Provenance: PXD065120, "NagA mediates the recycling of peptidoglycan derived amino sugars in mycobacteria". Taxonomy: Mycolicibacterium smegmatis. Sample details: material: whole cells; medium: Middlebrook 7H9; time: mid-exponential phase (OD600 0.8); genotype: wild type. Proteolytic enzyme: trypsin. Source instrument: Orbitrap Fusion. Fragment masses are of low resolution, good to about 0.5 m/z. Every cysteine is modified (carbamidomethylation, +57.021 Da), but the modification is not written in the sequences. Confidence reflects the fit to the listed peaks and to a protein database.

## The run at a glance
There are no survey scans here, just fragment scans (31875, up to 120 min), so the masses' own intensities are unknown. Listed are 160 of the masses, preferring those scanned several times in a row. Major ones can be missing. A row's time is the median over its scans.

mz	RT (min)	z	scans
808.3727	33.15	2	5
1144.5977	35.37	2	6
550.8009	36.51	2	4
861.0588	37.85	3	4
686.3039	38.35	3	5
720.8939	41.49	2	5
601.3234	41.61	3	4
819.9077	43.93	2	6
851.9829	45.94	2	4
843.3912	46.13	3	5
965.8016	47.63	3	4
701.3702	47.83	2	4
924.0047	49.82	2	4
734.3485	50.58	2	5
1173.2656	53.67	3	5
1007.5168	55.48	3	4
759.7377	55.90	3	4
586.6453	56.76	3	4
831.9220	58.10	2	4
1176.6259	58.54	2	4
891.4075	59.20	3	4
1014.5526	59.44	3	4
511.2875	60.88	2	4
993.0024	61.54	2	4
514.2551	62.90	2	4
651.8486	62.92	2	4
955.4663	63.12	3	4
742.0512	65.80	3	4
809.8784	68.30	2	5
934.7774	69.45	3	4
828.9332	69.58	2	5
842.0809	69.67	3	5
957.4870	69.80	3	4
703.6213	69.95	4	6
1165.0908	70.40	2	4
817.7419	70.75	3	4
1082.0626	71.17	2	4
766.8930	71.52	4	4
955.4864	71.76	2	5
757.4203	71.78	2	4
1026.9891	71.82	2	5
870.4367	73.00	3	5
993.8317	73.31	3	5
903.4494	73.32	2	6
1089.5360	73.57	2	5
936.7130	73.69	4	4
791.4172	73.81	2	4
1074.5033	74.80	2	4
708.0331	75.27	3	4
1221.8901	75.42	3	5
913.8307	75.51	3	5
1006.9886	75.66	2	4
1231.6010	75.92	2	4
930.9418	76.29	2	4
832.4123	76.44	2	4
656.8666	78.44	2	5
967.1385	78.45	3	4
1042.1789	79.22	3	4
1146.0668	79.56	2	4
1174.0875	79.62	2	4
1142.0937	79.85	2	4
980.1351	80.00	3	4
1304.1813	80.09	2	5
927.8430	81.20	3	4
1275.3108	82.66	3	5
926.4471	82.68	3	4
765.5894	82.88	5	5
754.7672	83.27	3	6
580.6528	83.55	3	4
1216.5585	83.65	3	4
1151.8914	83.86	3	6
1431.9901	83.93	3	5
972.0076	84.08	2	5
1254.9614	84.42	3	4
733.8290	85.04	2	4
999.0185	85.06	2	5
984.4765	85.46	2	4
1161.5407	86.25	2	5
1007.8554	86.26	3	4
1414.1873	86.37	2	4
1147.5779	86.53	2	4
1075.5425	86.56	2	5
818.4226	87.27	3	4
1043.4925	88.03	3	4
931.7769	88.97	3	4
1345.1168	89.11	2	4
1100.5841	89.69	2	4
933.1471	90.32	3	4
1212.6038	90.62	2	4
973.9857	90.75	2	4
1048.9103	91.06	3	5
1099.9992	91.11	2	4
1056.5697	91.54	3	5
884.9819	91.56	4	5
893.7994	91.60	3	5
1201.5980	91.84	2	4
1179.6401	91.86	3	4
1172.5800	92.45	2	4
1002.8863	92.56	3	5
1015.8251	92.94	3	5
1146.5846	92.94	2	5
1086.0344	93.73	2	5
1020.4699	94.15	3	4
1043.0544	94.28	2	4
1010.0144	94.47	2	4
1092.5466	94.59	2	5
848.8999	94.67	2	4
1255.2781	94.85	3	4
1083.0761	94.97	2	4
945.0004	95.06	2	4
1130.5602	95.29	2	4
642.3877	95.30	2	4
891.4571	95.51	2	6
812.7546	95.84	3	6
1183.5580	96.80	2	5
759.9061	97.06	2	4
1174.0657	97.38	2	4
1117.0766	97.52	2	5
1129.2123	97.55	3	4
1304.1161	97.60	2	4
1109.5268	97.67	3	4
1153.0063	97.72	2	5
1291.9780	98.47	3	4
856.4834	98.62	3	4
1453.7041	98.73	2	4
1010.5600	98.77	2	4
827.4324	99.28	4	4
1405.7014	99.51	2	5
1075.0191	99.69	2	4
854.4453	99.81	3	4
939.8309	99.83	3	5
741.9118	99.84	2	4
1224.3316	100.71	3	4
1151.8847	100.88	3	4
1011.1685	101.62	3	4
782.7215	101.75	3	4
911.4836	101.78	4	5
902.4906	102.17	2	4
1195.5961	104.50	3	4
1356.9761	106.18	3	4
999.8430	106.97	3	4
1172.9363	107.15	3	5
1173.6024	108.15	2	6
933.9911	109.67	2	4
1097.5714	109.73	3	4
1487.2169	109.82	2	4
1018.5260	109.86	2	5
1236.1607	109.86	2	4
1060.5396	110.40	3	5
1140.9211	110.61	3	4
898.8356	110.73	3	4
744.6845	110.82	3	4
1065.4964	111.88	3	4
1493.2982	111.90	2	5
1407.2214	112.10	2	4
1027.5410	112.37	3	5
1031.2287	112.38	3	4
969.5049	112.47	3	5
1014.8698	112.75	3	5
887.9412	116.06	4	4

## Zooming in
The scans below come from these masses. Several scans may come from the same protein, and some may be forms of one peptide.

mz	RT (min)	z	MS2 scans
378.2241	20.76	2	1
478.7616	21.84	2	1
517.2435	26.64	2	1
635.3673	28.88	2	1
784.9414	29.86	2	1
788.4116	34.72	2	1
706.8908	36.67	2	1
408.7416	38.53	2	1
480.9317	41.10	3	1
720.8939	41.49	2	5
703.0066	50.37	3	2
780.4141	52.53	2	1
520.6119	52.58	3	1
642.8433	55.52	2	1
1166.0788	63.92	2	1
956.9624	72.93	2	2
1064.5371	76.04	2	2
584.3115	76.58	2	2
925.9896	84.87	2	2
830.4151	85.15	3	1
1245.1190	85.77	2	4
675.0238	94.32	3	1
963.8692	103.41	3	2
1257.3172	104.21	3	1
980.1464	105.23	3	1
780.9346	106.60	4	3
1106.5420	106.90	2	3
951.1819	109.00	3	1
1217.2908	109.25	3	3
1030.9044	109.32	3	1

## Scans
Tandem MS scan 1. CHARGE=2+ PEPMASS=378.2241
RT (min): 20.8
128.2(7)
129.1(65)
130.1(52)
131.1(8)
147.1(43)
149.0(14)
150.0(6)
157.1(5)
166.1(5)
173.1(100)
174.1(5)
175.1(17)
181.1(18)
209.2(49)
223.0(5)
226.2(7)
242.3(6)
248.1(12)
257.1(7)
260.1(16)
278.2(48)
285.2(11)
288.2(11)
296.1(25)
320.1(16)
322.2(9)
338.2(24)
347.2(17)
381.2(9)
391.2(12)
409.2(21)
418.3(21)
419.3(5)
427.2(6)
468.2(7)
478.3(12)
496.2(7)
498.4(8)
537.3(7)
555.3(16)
Ion assignments: 129.1 y1-H2O, 147.1 y1, 173.1 a2, 260.1 y2, 278.2 y5^2, 320.1 b3-H2O, 338.2 b3, 347.2 y3, 381.2 a4, 391.2 b4-H2O, 409.2 b4, 418.3 y4, 419.3 y4 13C, 468.2 a5, 478.3 b5-H2O, 496.2 b5, 537.3 y5-H2O, 555.3 y5
First choice: SLHASIK (almost certain, 99%)
Source protein: 2-succinyl-5-enolpyruvyl-6-hydroxy-3-cyclohexene-1-carboxylate synthase (menD, A0QRG5)

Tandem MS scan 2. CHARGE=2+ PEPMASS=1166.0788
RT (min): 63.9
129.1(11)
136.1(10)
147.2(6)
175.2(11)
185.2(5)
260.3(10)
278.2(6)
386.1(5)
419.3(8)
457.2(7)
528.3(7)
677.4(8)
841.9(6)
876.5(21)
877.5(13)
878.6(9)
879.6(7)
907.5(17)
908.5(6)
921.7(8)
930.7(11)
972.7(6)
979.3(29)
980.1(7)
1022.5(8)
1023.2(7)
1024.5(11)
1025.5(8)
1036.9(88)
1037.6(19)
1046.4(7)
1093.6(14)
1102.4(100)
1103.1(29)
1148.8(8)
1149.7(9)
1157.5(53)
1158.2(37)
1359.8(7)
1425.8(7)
Ion assignments: 129.1 y1-H2O, 136.1 imm. Y, 147.2 y1, 260.3 y2, 419.3 b3, 677.4 b5, 907.5 b7, 908.5 b7 13C, 921.7 b14^2, 972.7 y7, 979.3 b15^2, 1036.9 b16^2, 1157.5 precursor-H2O^2, 1359.8 b11
First choice: VYREETEPLLEYYRDDLK (highly likely, 90%)
Source protein: Adenylate kinase (adk, A0QSH8)

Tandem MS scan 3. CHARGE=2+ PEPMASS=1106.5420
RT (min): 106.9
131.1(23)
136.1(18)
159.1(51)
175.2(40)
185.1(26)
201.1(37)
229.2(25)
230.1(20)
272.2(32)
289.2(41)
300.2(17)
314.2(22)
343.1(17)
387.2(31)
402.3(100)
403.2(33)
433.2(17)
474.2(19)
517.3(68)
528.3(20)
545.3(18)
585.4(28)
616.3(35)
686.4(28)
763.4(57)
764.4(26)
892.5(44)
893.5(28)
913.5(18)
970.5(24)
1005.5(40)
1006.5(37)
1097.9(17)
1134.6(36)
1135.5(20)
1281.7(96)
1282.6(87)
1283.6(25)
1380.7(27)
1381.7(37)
Ion assignments: 131.1 a2, 159.1 b2, 175.2 y1, 272.2 b3, 289.2 y3, 387.2 b4, 402.3 y4, 403.2 y4 13C, 474.2 b5, 517.3 y5, 585.4 b6-H2O, 616.3 y6, 686.4 b7-H2O, 763.4 y7, 764.4 y7 13C, 892.5 y8, 893.5 y8 13C, 913.5 y16^2 or b9-H2O, 1005.5 y9, 1134.6 y10, 1135.5 y10 13C, 1281.7 y11, 1282.6 y11 13C, 1380.7 y12
First choice: SALDSETQVFELEFVDLGGR (almost certain, 99%)
Source protein: Polyketide synthase (pks, Q3L885)

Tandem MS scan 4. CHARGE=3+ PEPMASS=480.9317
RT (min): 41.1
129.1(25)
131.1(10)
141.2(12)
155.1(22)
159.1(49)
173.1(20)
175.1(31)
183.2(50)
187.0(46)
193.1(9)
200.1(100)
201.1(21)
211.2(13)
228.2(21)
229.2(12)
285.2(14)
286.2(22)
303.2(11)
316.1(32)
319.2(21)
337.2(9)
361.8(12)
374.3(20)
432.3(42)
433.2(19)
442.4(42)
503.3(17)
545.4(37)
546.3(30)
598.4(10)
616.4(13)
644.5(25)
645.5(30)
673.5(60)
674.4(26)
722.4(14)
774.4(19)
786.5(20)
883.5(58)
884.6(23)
Ion assignments: 175.1 y1, 200.1 a2, 211.2 b2-NH3, 228.2 b2, 285.2 b3 or y2-H2O, 286.2 y2-NH3, 303.2 y2, 319.2 b7-H2O^2, 374.3 y3, 442.4 y8^2, 503.3 y4, 598.4 y12-H2O^2 or y5-H2O, 616.4 y5, 673.5 y6, 674.4 y6 13C, 786.5 y7, 883.5 y8, 884.6 y8 13C
First choice: NIGDGTPLGLEAKR (almost certain, 99%)
Source protein: Adenylate kinase (adk, A0QSH8)

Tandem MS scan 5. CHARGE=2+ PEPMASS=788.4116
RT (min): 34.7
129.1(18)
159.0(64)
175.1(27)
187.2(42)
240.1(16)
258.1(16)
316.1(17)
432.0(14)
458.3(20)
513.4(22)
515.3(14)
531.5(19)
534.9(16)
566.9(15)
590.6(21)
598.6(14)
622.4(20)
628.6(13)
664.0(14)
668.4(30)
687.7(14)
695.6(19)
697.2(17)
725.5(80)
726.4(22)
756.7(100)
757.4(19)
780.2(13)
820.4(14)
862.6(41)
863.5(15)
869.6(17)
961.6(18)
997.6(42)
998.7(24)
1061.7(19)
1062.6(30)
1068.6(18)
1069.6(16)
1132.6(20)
Ion assignments: 159.0 a2, 175.1 y1, 187.2 b2, 316.1 b3, 458.3 y8-H2O^2, 515.3 b5, 531.5 y10^2, 566.9 y11^2, 695.6 y13^2, 820.4 y7, 1061.7 y10, 1132.6 y11
First choice: SVEQAGALKDM(+15.99)LAAR (highly likely, 90%)
Source protein: Adenylate kinase (adk, A0QSH8)

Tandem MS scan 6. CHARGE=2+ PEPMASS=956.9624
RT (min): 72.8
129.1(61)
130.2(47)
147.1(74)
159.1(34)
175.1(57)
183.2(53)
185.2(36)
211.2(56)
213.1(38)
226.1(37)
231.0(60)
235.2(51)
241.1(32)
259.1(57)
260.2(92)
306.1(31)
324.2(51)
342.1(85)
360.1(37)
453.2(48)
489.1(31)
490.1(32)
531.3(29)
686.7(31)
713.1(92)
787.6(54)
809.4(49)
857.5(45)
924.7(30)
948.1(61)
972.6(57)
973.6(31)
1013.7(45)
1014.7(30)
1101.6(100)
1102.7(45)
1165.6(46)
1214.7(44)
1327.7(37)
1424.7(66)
Against scan 2, the neutral mass is about 418.23 Da lighter. Shared peaks include scan 2's y1, y2 and y7. Shifted by that mass: that scan's b5 to 259.1 (b2 here), b7 to 489.1 (b4 here).
Ion assignments: 129.1 y1-H2O, 147.1 y1, 231.0 a2, 241.1 b2-H2O, 259.1 b2, 260.2 y2, 342.1 b3-H2O, 360.1 b3, 489.1 b4, 490.1 y4, 713.1 y11^2, 809.4 y6, 948.1 precursor-H2O^2, 972.6 y7, 973.6 y7 13C, 1101.6 y8, 1102.7 y8 13C, 1214.7 y9, 1327.7 y10, 1424.7 y11
First choice: EETEPLLEYYRDDLK (almost certain, 99%)
Source protein: Adenylate kinase (adk, A0QSH8)

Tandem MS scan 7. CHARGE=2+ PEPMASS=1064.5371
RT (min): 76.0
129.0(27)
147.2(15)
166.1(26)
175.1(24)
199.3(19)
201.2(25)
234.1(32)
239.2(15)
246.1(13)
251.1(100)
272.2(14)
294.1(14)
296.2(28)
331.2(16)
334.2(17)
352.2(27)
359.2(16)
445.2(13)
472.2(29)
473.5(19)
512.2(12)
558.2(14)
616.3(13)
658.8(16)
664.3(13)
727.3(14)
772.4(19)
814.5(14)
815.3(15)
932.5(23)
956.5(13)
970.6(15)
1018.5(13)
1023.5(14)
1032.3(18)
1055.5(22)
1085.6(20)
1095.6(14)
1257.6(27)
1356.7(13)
Ion assignments: 175.1 y1, 234.1 b2-NH3, 246.1 y2, 251.1 b2, 334.2 b3-H2O, 352.2 b3, 359.2 y3, 472.2 y4, 558.2 a5, 772.4 b7, 956.5 y9, 1055.5 precursor-H2O^2, 1085.6 y10, 1257.6 y12, 1356.7 y13
First choice: IHTYAADVGDEAQVADLLAR (almost certain, 99%)
Source protein: Polyketide synthase (pks, Q3L885)

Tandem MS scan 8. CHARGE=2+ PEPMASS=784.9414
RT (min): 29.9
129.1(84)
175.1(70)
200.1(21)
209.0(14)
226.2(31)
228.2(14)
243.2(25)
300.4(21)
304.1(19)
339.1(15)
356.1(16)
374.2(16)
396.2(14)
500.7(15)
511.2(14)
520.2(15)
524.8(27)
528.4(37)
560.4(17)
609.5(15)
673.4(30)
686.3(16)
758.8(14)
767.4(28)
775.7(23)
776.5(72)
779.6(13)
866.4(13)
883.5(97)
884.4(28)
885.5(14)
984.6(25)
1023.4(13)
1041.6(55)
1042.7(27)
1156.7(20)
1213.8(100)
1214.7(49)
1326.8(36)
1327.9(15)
Relative to scan 4, this peptide measures about 128.09 Da heavier. The peaks in common include scan 4's y1, y3, y6 and y8. Shifted by that mass: that scan's b2 to 356.1 (b3 here).
Ion assignments: 175.1 y1, 226.2 b2-NH3, 243.2 b2, 339.1 b3-NH3, 356.1 b3, 374.2 y3, 396.2 b4-NH3, 511.2 b5-NH3, 528.4 b5, 673.4 y6, 686.3 b7, 883.5 y8, 884.4 y8 13C, 984.6 y9, 1041.6 y10, 1042.7 y10 13C, 1156.7 y11, 1213.8 y12, 1214.7 y12 13C, 1326.8 y13, 1327.9 y13 13C
First choice: KNIGDGTPLGLEAKR (almost certain, 99%)
Source protein: Adenylate kinase (adk, A0QSH8)

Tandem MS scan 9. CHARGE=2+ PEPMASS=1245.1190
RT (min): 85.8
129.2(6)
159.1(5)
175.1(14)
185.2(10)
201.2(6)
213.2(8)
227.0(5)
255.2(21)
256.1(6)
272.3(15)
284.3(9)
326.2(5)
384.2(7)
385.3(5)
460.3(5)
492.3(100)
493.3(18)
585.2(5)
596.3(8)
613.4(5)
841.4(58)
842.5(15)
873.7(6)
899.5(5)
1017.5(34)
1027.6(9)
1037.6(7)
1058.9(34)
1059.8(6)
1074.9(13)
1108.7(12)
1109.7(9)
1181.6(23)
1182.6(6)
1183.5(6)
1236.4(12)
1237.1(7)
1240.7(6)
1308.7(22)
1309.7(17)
Ion assignments: 175.1 y1, 185.2 a2, 213.2 b2, 255.2 y2-NH3, 272.3 y2, 492.3 y4, 493.3 y4 13C, 585.2 a5, 596.3 b5-NH3, 613.4 b5, 841.4 b7, 842.5 b7 13C, 1037.6 y9, 1074.9 y19^2, 1181.6 b10, 1182.6 b10 13C, 1236.4 precursor-H2O^2, 1308.7 y12, 1309.7 y12 13C
First choice: LVEDRIDQPDAAEGFILDGYPR (highly likely, 90%)
Source protein: Adenylate kinase (adk, A0QSH8)

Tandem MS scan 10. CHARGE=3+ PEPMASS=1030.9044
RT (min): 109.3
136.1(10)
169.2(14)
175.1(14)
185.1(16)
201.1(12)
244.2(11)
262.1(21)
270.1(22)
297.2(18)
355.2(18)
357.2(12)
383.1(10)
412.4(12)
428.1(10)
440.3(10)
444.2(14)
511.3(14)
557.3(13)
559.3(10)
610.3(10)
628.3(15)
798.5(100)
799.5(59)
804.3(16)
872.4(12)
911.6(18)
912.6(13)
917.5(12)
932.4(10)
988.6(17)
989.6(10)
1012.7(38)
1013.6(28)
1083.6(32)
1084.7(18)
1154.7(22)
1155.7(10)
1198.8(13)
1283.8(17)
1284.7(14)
Ion assignments: 175.1 y1, 244.2 b2-H2O, 262.1 b2, 357.2 y3-H2O, 440.3 b4-H2O, 511.3 b5-H2O, 559.3 y5, 798.5 y8, 799.5 y8 13C, 911.6 y9, 912.6 y9 13C, 917.5 b8, 988.6 b9, 989.6 b9 13C, 1012.7 y10, 1013.6 y10 13C, 1083.6 y11, 1084.7 y11 13C, 1154.7 y12, 1155.7 y12 13C, 1198.8 b11, 1283.8 y13, 1284.7 y13 13C
First choice: FNVPAQFLAPIPDGIGAVEAATIPAAALTVR (highly likely, 90%)
Source protein: Polyketide synthase (pks, Q3L885)

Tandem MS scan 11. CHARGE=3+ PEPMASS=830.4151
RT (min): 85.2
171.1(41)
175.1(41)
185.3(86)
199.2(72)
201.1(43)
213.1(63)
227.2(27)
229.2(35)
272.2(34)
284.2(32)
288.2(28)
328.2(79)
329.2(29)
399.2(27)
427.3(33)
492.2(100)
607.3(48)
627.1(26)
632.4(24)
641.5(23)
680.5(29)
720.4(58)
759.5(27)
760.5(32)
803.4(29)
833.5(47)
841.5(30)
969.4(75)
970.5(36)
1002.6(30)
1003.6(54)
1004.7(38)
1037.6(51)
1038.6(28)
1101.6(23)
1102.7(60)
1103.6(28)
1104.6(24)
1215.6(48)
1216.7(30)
Same neutral mass as scan 9, in a different charge state. Shared peaks include that scan's b2, b7, y1, y2, y4 and y9.
Ion assignments: 175.1 y1, 185.3 a2, 213.1 b2, 272.2 y2, 492.2 y4, 607.3 y5, 627.1 b11^2, 720.4 y6, 833.5 y7, 841.5 b7, 969.4 b8, 970.5 b8 13C, 1037.6 y9
First choice: LVEDRIDQPDAAEGFILDGYPR (almost certain, 99%)
Source protein: Adenylate kinase (adk, A0QSH8)

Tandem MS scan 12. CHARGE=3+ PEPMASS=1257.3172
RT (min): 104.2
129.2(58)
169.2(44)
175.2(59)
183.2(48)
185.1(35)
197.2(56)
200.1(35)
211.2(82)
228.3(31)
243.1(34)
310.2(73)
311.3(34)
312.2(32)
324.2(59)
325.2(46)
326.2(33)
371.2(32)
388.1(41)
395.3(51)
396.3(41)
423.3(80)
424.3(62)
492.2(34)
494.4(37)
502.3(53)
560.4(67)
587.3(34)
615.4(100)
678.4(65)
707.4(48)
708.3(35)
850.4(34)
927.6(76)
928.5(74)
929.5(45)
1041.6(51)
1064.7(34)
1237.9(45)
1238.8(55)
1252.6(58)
Ion assignments: 169.2 a2, 175.2 y1, 197.2 b2, 310.2 b3, 423.3 b4, 560.4 y5, 707.4 y6, 927.6 y8
First choice: VPLIVLSANRPYEMLGTGANQTFEQLGYFGTQVR (about even, 60%)
Source protein: 2-succinyl-5-enolpyruvyl-6-hydroxy-3-cyclohexene-1-carboxylate synthase (menD, A0QRG5), if the peptide is right

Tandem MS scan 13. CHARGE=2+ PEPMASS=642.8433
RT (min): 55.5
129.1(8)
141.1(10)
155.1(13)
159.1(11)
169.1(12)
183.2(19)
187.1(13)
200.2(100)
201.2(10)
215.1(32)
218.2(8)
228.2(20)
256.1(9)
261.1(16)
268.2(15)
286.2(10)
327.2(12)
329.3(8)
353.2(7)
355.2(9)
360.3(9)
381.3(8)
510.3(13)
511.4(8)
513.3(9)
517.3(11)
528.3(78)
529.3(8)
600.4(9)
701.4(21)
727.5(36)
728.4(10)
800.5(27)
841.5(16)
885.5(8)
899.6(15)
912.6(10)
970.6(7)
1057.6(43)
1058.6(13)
Compared with scan 4, this peptide measures about 156.10 Da lighter. Shared peaks include that scan's b2. Moved by the same mass: that scan's y3 to 218.2 (y2 here), y6 to 517.3 (y5 here), y8 to 727.5 (y7 here).
Ion assignments: 129.1 y1-H2O, 200.2 a2, 218.2 y2, 228.2 b2, 268.2 b3-NH3, 329.3 y3-H2O, 517.3 y5, 727.5 y7, 728.4 y7 13C, 885.5 y9, 1057.6 y11, 1058.6 y11 13C
First choice: NIGDGTPLGLEAK (highly likely, 90%)
Source protein: Adenylate kinase (adk, A0QSH8)

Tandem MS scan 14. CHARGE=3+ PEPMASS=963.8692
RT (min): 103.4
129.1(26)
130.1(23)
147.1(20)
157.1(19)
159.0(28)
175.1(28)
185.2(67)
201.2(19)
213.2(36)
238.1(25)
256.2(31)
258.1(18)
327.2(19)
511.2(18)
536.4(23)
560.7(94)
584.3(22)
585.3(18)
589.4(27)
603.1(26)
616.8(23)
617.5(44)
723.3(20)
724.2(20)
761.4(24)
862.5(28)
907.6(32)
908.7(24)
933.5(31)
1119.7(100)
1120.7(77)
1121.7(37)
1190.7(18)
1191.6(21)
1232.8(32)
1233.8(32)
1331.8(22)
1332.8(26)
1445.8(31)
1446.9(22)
Ion assignments: 129.1 y1-H2O, 147.1 y1, 185.2 a2, 213.2 b2, 560.7 b11^2 or y11^2, 584.3 b6, 589.4 y5, 723.3 b14^2 or y15^2, 761.4 y7, 862.5 y8, 933.5 y9, 1119.7 b11, 1120.7 b11 13C, 1190.7 y12, 1232.8 b12, 1331.8 b13, 1445.8 y15, 1446.9 y15 13C
First choice: VLGSARPPILDLVLPSAAGEATGDSELLK (highly likely, 90%)
Source protein: Polyketide synthase (pks, Q3L885)

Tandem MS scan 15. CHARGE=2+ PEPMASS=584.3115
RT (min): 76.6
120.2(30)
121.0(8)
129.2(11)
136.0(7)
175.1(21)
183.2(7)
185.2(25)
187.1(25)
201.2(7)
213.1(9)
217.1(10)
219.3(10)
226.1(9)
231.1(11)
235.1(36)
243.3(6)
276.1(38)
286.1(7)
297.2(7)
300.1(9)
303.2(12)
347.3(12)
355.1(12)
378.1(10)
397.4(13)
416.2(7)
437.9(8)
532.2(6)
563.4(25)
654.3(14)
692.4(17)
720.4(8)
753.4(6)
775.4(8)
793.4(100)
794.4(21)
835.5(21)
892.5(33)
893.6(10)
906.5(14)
Ion assignments: 120.2 imm. F, 175.1 y1, 276.1 b3, 286.1 y2-NH3, 303.2 y2, 397.4 y6^2, 416.2 y3, 437.9 y7-H2O^2, 563.4 y4, 692.4 y5, 775.4 y6-H2O, 793.4 y6, 794.4 y6 13C, 892.5 y7, 893.6 y7 13C
First choice: AGFVTEFLQR (almost certain, 99%)
Source protein: Polyketide synthase (pks, Q3L885)

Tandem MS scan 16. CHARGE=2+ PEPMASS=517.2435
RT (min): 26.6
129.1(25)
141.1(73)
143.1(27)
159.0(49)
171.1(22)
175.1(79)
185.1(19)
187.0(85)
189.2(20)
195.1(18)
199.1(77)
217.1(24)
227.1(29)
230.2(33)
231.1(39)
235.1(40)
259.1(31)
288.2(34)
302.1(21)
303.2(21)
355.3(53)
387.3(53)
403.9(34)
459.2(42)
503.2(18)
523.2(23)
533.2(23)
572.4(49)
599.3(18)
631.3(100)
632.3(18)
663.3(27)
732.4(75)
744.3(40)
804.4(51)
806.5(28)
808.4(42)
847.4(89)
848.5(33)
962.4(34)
Ion assignments: 159.0 a2, 175.1 y1, 187.0 b2, 288.2 y2, 302.1 b3, 387.3 y3, 631.3 y5, 632.3 y5 13C, 732.4 y6, 847.4 y7, 848.5 y7 13C, 962.4 y8
First choice: ADDTDEVIR (almost certain, 99%)
Source protein: Adenylate kinase (adk, A0QSH8)

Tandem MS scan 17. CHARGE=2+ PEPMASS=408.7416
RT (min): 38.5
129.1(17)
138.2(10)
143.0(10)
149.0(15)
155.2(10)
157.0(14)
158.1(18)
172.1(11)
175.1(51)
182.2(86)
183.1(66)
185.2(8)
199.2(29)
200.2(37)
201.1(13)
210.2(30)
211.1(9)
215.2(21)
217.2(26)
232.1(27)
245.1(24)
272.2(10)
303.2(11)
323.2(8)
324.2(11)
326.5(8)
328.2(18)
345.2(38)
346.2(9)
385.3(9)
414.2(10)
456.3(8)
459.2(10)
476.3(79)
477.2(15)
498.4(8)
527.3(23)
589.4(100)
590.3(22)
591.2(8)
Ion assignments: 175.1 y1, 200.2 a2, 210.2 b2-H2O, 215.2 y2-NH3, 232.1 y2, 323.2 b3-H2O, 324.2 b3-NH3, 345.2 y3, 476.3 y4, 477.2 y4 13C, 589.4 y5, 590.3 y5 13C
First choice: QVIMLGR (almost certain, 99%)
Source protein: 2-succinyl-5-enolpyruvyl-6-hydroxy-3-cyclohexene-1-carboxylate synthase (menD, A0QRG5)

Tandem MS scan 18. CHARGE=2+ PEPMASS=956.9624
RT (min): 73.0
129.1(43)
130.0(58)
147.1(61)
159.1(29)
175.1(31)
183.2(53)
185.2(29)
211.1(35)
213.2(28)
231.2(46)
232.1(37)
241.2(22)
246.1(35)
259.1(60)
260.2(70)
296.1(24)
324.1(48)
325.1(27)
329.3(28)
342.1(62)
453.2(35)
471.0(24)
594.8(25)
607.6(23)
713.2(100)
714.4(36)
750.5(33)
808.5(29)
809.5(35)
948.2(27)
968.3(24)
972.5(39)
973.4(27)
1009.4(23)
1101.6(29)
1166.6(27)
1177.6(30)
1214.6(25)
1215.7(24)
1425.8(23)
Same precursor as scan 6 and at about the same time. Shared peaks include that scan's b2, y1, y2, y6, y7, y8, y9 and y11^2.
Ion assignments: 129.1 y1-H2O, 147.1 y1, 231.2 a2, 241.2 b2-H2O, 259.1 b2, 260.2 y2, 342.1 b3-H2O, 471.0 b4-H2O, 713.2 y11^2, 809.5 y6, 948.2 precursor-H2O^2, 972.5 y7, 973.4 y7 13C, 1101.6 y8, 1214.6 y9, 1215.7 y9 13C
First choice: EETEPLLEYYRDDLK (almost certain, 99%)
Source protein: Adenylate kinase (adk, A0QSH8)

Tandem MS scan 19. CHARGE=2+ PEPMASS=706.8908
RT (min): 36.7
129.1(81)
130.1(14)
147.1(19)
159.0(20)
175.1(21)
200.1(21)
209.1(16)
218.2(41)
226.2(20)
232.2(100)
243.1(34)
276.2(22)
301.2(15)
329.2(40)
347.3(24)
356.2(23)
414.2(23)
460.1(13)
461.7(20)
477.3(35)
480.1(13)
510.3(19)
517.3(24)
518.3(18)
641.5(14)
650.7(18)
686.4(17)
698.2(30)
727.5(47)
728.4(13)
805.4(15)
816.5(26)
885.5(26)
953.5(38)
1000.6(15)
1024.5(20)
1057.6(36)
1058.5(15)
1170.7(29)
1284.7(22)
Relative to scan 13, the neutral mass is about 128.10 Da heavier. The peaks in common include scan 13's y2, y5, y7, y9 and y11. Shifted by that mass: scan 13's b2 to 356.2 (b3 here).
Ion assignments: 129.1 y1-H2O, 147.1 y1, 200.1 y2-H2O, 218.2 y2, 226.2 b2-NH3, 243.1 b2, 329.2 y3-H2O, 347.3 y3, 356.2 b3, 460.1 y4, 477.3 b10^2, 510.3 b5-H2O, 517.3 y5, 686.4 b7, 698.2 precursor-H2O^2, 727.5 y7, 728.4 y7 13C, 885.5 y9, 953.5 b10, 1000.6 y10, 1057.6 y11, 1058.5 y11 13C, 1170.7 y12, 1284.7 y13
First choice: KNIGDGTPLGLEAK (almost certain, 99%)
Source protein: Adenylate kinase (adk, A0QSH8)

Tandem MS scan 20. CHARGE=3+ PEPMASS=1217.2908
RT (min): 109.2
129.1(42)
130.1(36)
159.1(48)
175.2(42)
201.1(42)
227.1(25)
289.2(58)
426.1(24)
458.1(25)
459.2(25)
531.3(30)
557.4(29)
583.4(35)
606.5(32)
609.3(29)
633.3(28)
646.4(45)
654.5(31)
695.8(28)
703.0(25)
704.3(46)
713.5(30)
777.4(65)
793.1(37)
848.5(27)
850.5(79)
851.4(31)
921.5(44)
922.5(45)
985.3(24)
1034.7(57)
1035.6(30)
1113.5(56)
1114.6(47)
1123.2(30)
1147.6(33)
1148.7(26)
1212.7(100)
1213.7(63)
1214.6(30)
Ion assignments: 129.1 y1-H2O, 159.1 imm. W, 227.1 b2, 289.2 y3, 426.1 y8^2, 531.3 y5, 557.4 b9^2, 646.4 y6, 850.5 y8, 851.4 y8 13C, 921.5 y9, 1034.7 y10, 1035.6 y10 13C, 1113.5 b9, 1114.6 b9 13C, 1147.6 y11, 1148.7 y11 13C, 1212.7 b10, 1213.7 b10 13C
First choice: LLYTLGWHEVPPPPSADDAVGTWLIAGFDELAAK (highly likely, 90%)
Source protein: Polyketide synthase (pks, Q3L885)

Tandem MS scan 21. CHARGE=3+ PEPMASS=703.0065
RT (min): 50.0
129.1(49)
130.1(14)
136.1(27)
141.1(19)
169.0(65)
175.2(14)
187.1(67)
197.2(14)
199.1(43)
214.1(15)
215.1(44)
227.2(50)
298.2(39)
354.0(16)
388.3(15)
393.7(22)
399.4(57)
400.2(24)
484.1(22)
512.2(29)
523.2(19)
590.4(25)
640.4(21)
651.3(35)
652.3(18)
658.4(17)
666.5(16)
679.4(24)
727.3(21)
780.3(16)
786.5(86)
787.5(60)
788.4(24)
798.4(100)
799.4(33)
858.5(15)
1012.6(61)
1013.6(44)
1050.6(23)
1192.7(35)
Ion assignments: 136.1 imm. Y, 169.0 b2-H2O, 175.2 y1, 187.1 b2, 640.4 y5, 679.4 y18^3, 727.3 y6, 780.3 y7-H2O, 798.4 y7, 799.4 y7 13C
First choice: ADDSTLVLTDDYASTRHAR (about even, 60%); alternatively KAPYFDGM(+15.99)PAEPEPVSDIK (less likely, 15%)
Source protein: FHA domain-containing protein FhaB (fhaB, A0QNG6), if the peptide is right

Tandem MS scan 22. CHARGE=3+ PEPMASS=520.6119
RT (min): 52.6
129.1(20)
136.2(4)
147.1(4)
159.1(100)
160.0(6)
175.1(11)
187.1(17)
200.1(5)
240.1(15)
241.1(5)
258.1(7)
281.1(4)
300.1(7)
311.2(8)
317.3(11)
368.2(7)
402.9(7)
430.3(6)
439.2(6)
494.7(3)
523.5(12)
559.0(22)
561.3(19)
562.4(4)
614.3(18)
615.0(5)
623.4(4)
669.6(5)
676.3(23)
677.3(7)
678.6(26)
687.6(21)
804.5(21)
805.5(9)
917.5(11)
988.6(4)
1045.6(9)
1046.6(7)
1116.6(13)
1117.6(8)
Against scan 5, the neutral mass is about 15.99 Da lighter. Shared peaks include that scan's b2 and y1. Shifted by that mass, divided by the ion's charge: that scan's y7 to 804.5, y10 to 1045.6, y10^2 to 523.5, y11 to 1116.6, y11^2 to 559.0.
Ion assignments: 159.1 a2, 175.1 y1, 187.1 b2, 258.1 b5^2, 281.1 y5^2, 300.1 y3-NH3, 317.3 y3, 402.9 y7^2, 430.3 y4, 494.7 y9^2, 523.5 y10^2, 559.0 y11^2, 561.3 y5, 562.4 y5 13C, 676.3 y6, 677.3 y6 13C, 678.6 y13-H2O^2, 687.6 y13^2, 804.5 y7, 805.5 y7 13C, 917.5 y8, 988.6 y9, 1045.6 y10, 1046.6 y10 13C, 1116.6 y11, 1117.6 y11 13C
First choice: SVEQAGALKDMLAAR (almost certain, 99%)
Source protein: Adenylate kinase (adk, A0QSH8)

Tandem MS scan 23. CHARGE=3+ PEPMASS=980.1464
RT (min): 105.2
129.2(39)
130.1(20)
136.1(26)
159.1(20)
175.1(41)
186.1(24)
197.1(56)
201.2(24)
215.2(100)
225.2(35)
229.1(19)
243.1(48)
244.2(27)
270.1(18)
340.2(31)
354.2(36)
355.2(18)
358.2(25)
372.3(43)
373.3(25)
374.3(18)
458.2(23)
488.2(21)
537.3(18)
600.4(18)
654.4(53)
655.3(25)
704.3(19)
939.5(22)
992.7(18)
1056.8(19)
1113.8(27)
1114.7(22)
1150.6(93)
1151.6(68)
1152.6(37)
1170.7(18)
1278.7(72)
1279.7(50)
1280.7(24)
Ion assignments: 136.1 imm. Y, 175.1 y1, 215.2 a2, 225.2 b2-H2O, 243.1 b2, 354.2 b3-H2O, 372.3 b3, 373.3 y3, 488.2 y4, 600.4 b5, 704.3 y19^3, 1113.8 y20^2, 1150.6 y10, 1151.6 y10 13C, 1278.7 y11, 1279.7 y11 13C
First choice: EIELDIDEGADMVMVKPAMSYLDVVR (highly likely, 90%)
Source protein: Delta-aminolevulinic acid dehydratase (hemB, A0QR20)

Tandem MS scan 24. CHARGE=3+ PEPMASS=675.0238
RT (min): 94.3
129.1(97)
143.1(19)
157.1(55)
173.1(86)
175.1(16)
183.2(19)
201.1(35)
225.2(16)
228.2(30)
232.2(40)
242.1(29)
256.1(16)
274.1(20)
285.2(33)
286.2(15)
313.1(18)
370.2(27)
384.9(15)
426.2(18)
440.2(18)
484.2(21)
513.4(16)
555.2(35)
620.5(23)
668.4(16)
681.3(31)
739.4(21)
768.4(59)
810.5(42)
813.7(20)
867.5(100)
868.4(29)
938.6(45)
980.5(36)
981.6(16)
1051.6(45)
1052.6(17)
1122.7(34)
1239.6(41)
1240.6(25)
Ion assignments: 129.1 a2, 143.1 b4^2, 157.1 b2, 175.1 y1, 228.2 b3, 232.2 y2, 285.2 b4, 370.2 y7^2 or a5, 384.9 y12^3, 484.2 y4, 513.4 b6 or b12-H2O^2, 555.2 y5, 620.5 y13^2, 668.4 y6, 739.4 y7, 810.5 y8, 813.7 y17^2, 867.5 y9, 868.4 y9 13C, 980.5 y10, 981.6 y10 13C, 1051.6 y11, 1052.6 y11 13C, 1239.6 y13, 1240.6 y13 13C
First choice: GVAGIDGTISTAIGAALAHDGR (almost certain, 99%)
Source protein: 2-succinyl-5-enolpyruvyl-6-hydroxy-3-cyclohexene-1-carboxylate synthase (menD, A0QRG5)

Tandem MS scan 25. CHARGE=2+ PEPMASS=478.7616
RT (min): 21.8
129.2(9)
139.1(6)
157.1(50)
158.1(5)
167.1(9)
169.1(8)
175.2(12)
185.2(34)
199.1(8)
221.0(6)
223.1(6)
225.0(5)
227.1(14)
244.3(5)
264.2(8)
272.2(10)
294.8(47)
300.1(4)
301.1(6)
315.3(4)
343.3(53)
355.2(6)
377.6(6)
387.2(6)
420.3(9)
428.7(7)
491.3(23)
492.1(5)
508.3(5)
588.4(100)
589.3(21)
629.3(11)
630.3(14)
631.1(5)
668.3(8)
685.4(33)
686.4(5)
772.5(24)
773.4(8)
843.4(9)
Ion assignments: 157.1 a2 or y1-H2O, 167.1 b2-H2O, 175.2 y1, 185.2 b2, 272.2 b3, 294.8 y6^2, 343.3 y7^2, 420.3 y4, 491.3 y5, 492.1 y5 13C, 588.4 y6, 589.3 y6 13C, 668.3 y7-NH3, 685.4 y7, 686.4 y7 13C, 772.5 y8, 773.4 y8 13C, 843.4 y9
First choice: LASPPAASSR (almost certain, 99%)
Source protein: Polyketide synthase (pks, Q3L885)

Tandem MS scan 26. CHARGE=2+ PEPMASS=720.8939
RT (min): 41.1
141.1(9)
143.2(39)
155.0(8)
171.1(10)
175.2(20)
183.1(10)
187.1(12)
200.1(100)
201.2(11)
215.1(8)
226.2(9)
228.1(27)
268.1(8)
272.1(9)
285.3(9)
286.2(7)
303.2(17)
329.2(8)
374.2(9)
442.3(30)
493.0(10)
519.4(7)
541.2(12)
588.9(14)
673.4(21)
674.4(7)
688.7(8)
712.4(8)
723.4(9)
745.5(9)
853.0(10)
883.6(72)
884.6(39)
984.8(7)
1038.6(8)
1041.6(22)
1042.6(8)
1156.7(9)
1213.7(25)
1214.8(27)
Same neutral mass as scan 4, at another charge and at about the same time. Recurring here: scan 4's b2, y1, y2, y3, y6, y8 and y8^2.
Ion assignments: 175.2 y1, 200.1 a2, 228.1 b2, 268.1 b3-NH3, 285.3 b3 or y2-H2O, 303.2 y2, 374.2 y3, 442.3 y8^2, 493.0 y9^2, 541.2 b6-NH3, 673.4 y6, 674.4 y6 13C, 883.6 y8, 884.6 y8 13C, 984.8 y9, 1041.6 y10, 1042.6 y10 13C, 1156.7 y11, 1213.7 y12
First choice: NIGDGTPLGLEAKR (almost certain, 99%)
Source protein: Adenylate kinase (adk, A0QSH8)

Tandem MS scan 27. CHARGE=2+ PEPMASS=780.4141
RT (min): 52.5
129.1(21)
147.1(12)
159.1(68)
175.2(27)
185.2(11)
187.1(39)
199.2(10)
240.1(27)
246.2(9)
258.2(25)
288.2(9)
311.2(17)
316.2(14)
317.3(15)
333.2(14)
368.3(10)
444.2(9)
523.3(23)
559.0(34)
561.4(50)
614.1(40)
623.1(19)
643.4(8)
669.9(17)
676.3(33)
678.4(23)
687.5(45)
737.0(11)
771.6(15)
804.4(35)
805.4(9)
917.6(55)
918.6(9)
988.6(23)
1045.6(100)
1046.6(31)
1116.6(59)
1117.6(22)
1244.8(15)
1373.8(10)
Same neutral mass as scan 22, in a different charge state and at about the same time. Recurring here: that scan's y7, y8, y9, y10, y10^2, y11, y11^2 and y13^2.
Ion assignments: 159.1 a2, 175.2 y1, 187.1 b2, 246.2 y2, 288.2 a3, 316.2 b3, 317.3 y3, 444.2 b4, 523.3 y10^2, 559.0 y11^2, 561.4 y5, 623.1 y12^2, 643.4 b7, 676.3 y6, 678.4 y13-H2O^2, 687.5 y13^2, 737.0 y14^2, 771.6 precursor-H2O^2, 804.4 y7, 805.4 y7 13C, 917.6 y8, 918.6 y8 13C, 988.6 y9, 1045.6 y10, 1046.6 y10 13C, 1116.6 y11, 1117.6 y11 13C, 1244.8 y12, 1373.8 y13
First choice: SVEQAGALKDMLAAR (almost certain, 99%)
Source protein: Adenylate kinase (adk, A0QSH8)

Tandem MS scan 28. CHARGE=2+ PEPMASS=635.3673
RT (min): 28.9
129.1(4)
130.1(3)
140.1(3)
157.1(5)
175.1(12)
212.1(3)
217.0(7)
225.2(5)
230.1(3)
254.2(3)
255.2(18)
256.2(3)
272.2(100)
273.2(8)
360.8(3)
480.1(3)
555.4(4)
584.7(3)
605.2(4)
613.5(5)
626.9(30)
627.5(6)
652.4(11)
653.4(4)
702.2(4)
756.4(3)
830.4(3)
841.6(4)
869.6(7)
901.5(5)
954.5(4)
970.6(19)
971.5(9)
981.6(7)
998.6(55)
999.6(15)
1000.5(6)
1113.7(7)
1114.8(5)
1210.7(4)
Ion assignments: 129.1 a1, 157.1 y1-H2O, 175.1 y1, 254.2 y2-H2O, 255.2 y2-NH3, 272.2 y2, 626.9 precursor-H2O^2, 652.4 b6-NH3, 653.4 b6-NH3 13C, 756.4 b7, 830.4 y7, 841.6 a8, 869.6 b8, 901.5 y8, 970.6 a9, 981.6 b9-NH3, 998.6 b9, 999.6 b9 13C, 1113.7 y10, 1114.8 y10 13C
First choice: RLVAQTSLEPR (almost certain, 99%)
Source protein: Delta-aminolevulinic acid dehydratase (hemB, A0QR20)

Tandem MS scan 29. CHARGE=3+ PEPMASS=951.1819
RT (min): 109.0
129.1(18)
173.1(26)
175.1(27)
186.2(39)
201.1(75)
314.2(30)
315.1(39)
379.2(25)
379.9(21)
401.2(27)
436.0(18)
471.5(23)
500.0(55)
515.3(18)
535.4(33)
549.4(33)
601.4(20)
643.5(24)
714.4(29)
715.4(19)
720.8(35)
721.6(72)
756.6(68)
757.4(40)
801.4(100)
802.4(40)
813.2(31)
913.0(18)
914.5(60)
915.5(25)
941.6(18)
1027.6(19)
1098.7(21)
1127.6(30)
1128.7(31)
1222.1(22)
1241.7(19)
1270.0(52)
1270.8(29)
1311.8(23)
Ion assignments: 173.1 a2, 175.1 y1, 201.1 b2, 314.2 b3, 401.2 y3, 515.3 y4, 643.5 y5, 714.4 y6, 720.8 y21^3, 721.6 y13^2, 801.4 y7, 802.4 y7 13C, 913.0 b19^2, 914.5 y8, 1027.6 y9, 1098.7 y10, 1270.0 y25^2, 1311.8 b14
First choice: AELPPLAGIAHLAGVLDDALLSAQNPER (almost certain, 99%)
Source protein: Polyketide synthase (pks, Q3L885)

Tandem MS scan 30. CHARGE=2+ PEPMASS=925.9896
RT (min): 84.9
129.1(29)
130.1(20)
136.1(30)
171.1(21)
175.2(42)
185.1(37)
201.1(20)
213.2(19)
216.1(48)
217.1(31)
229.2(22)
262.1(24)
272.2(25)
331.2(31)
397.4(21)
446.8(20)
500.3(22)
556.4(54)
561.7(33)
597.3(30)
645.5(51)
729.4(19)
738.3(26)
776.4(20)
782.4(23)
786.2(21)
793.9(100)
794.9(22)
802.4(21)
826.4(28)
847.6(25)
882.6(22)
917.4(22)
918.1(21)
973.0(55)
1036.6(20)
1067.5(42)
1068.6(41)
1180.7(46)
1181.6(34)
Ion assignments: 175.2 y1, 216.1 b2, 229.2 y2-NH3, 331.2 b3, 782.4 y7, 1067.5 y10, 1180.7 y11, 1181.6 y11 13C
First choice: NTDLQVLGEVLSQAHAR (highly likely, 90%)
Source protein: Polyketide synthase (pks, Q3L885)

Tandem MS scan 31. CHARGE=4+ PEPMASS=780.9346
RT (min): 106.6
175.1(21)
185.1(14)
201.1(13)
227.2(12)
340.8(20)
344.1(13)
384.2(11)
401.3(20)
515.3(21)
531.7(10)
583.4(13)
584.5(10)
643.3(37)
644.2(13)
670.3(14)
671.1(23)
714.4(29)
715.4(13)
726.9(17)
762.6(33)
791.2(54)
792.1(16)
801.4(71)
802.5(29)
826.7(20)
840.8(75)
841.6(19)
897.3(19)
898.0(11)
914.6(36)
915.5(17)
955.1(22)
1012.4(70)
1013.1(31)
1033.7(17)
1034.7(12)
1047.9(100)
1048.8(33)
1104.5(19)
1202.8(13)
Against scan 29, the neutral mass is about 269.19 Da heavier. The peaks in common include scan 29's y1, y3, y4, y5, y6, y7 and y8. Shifted by that mass, divided by the ion's charge: that scan's b3 to 583.4 (b5 here), b19^2 to 1047.9 (b21^2 here).
Ion assignments: 175.1 y1, 201.1 y3^2, 340.8 b6^2, 384.2 y3-NH3, 401.3 y3, 515.3 y4, 583.4 b5, 643.3 y5, 644.2 y5 13C, 714.4 y6, 715.4 y6 13C, 726.9 b14^2, 762.6 b15^2, 791.2 b16^2, 801.4 y7, 802.5 y7 13C, 840.8 b17^2, 897.3 b18^2, 914.6 y8, 915.5 y8 13C, 1012.4 b20^2, 1047.9 b21^2, 1104.5 b22^2, 1202.8 b12
First choice: IRAELPPLAGIAHLAGVLDDALLSAQNPER (almost certain, 99%)
Source protein: Polyketide synthase (pks, Q3L885)

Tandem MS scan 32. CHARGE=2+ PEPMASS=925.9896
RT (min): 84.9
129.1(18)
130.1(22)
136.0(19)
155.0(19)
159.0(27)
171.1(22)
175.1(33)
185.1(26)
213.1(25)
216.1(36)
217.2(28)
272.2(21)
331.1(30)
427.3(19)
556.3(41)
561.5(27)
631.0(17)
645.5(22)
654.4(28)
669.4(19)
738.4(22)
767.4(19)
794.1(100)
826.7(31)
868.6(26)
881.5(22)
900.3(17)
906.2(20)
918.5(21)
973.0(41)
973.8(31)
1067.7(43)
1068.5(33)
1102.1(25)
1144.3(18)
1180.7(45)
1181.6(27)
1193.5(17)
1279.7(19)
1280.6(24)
Same precursor as scan 30 and at about the same time. Recurring here: that scan's b2, b3, y1, y10 and y11.
Ion assignments: 175.1 y1, 216.1 b2, 331.1 b3, 427.3 b4-NH3, 654.4 b6-NH3, 669.4 y6, 767.4 b7-NH3, 881.5 y8, 1067.7 y10, 1068.5 y10 13C, 1180.7 y11, 1181.6 y11 13C, 1279.7 y12
First choice: NTDLQVLGEVLSQAHAR (almost certain, 99%)
Source protein: Polyketide synthase (pks, Q3L885)

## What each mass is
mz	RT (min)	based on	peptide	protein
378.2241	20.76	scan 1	SLHASIK	menD
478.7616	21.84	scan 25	LASPPAASSR	pks
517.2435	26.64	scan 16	ADDTDEVIR	adk
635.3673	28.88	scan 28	RLVAQTSLEPR	hemB
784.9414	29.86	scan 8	KNIGDGTPLGLEAKR	adk
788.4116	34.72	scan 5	SVEQAGALKDM(+15.99)LAAR	adk
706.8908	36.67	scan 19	KNIGDGTPLGLEAK	adk
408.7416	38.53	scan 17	QVIMLGR	menD
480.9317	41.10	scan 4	NIGDGTPLGLEAKR	adk
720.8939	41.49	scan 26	NIGDGTPLGLEAKR	adk
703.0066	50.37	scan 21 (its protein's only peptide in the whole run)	ADDSTLVLTDDYASTRHAR (uncertain)	fhaB, if the peptide is right (rests on one peptide)
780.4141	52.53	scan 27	SVEQAGALKDMLAAR	adk
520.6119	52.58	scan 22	SVEQAGALKDMLAAR	adk
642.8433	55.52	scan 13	NIGDGTPLGLEAK	adk
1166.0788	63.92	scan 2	VYREETEPLLEYYRDDLK	adk
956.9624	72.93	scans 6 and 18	EETEPLLEYYRDDLK	adk
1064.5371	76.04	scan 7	IHTYAADVGDEAQVADLLAR	pks
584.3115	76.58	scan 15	AGFVTEFLQR	pks
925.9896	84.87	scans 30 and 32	NTDLQVLGEVLSQAHAR	pks
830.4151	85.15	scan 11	LVEDRIDQPDAAEGFILDGYPR	adk
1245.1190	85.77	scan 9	LVEDRIDQPDAAEGFILDGYPR	adk
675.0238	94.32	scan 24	GVAGIDGTISTAIGAALAHDGR	menD
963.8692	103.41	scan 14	VLGSARPPILDLVLPSAAGEATGDSELLK	pks
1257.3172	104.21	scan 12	VPLIVLSANRPYEMLGTGANQTFEQLGYFGTQVR (uncertain)	menD, if the peptide is right
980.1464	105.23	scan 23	EIELDIDEGADMVMVKPAMSYLDVVR	hemB
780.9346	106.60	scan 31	IRAELPPLAGIAHLAGVLDDALLSAQNPER	pks
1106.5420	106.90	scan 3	SALDSETQVFELEFVDLGGR	pks
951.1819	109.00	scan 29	AELPPLAGIAHLAGVLDDALLSAQNPER	pks
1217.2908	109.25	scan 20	LLYTLGWHEVPPPPSADDAVGTWLIAGFDELAAK	pks
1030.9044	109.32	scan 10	FNVPAQFLAPIPDGIGAVEAATIPAAALTVR	pks

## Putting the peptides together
- Scans 1, 17 and 24: 3 peptides of 2-succinyl-5-enolpyruvyl-6-hydroxy-3-cyclohexene-1-carboxylate synthase (menD, A0QRG5). These scans cover residues 275-281, 404-425 and 537-543 of its 546 residues. Scan 12 may belong here too.
- Scans 2, 4, 5, 6, 8, 9, 11, 13, 16, 18, 19, 22, 26 and 27: 9 peptides of Adenylate kinase (adk, A0QSH8). These scans cover residues 37-51, 67-103, 130-138 and 143-160 of its 181 residues.
- Scans 3, 7, 10, 14, 15, 20, 25, 29, 30, 31 and 32: 10 peptides of Polyketide synthase (pks, Q3L885). These scans cover residues 2712-2731, 2760-2793, 2803-2819, 3062-3092, 3349-3398, 3528-3556, 3567-3576 and 3584-3593 of its 3652 residues.
- Scans 23 and 28: 2 peptides of Delta-aminolevulinic acid dehydratase (hemB, A0QR20). These scans cover residues 19-29 and 236-261 of its 326 residues.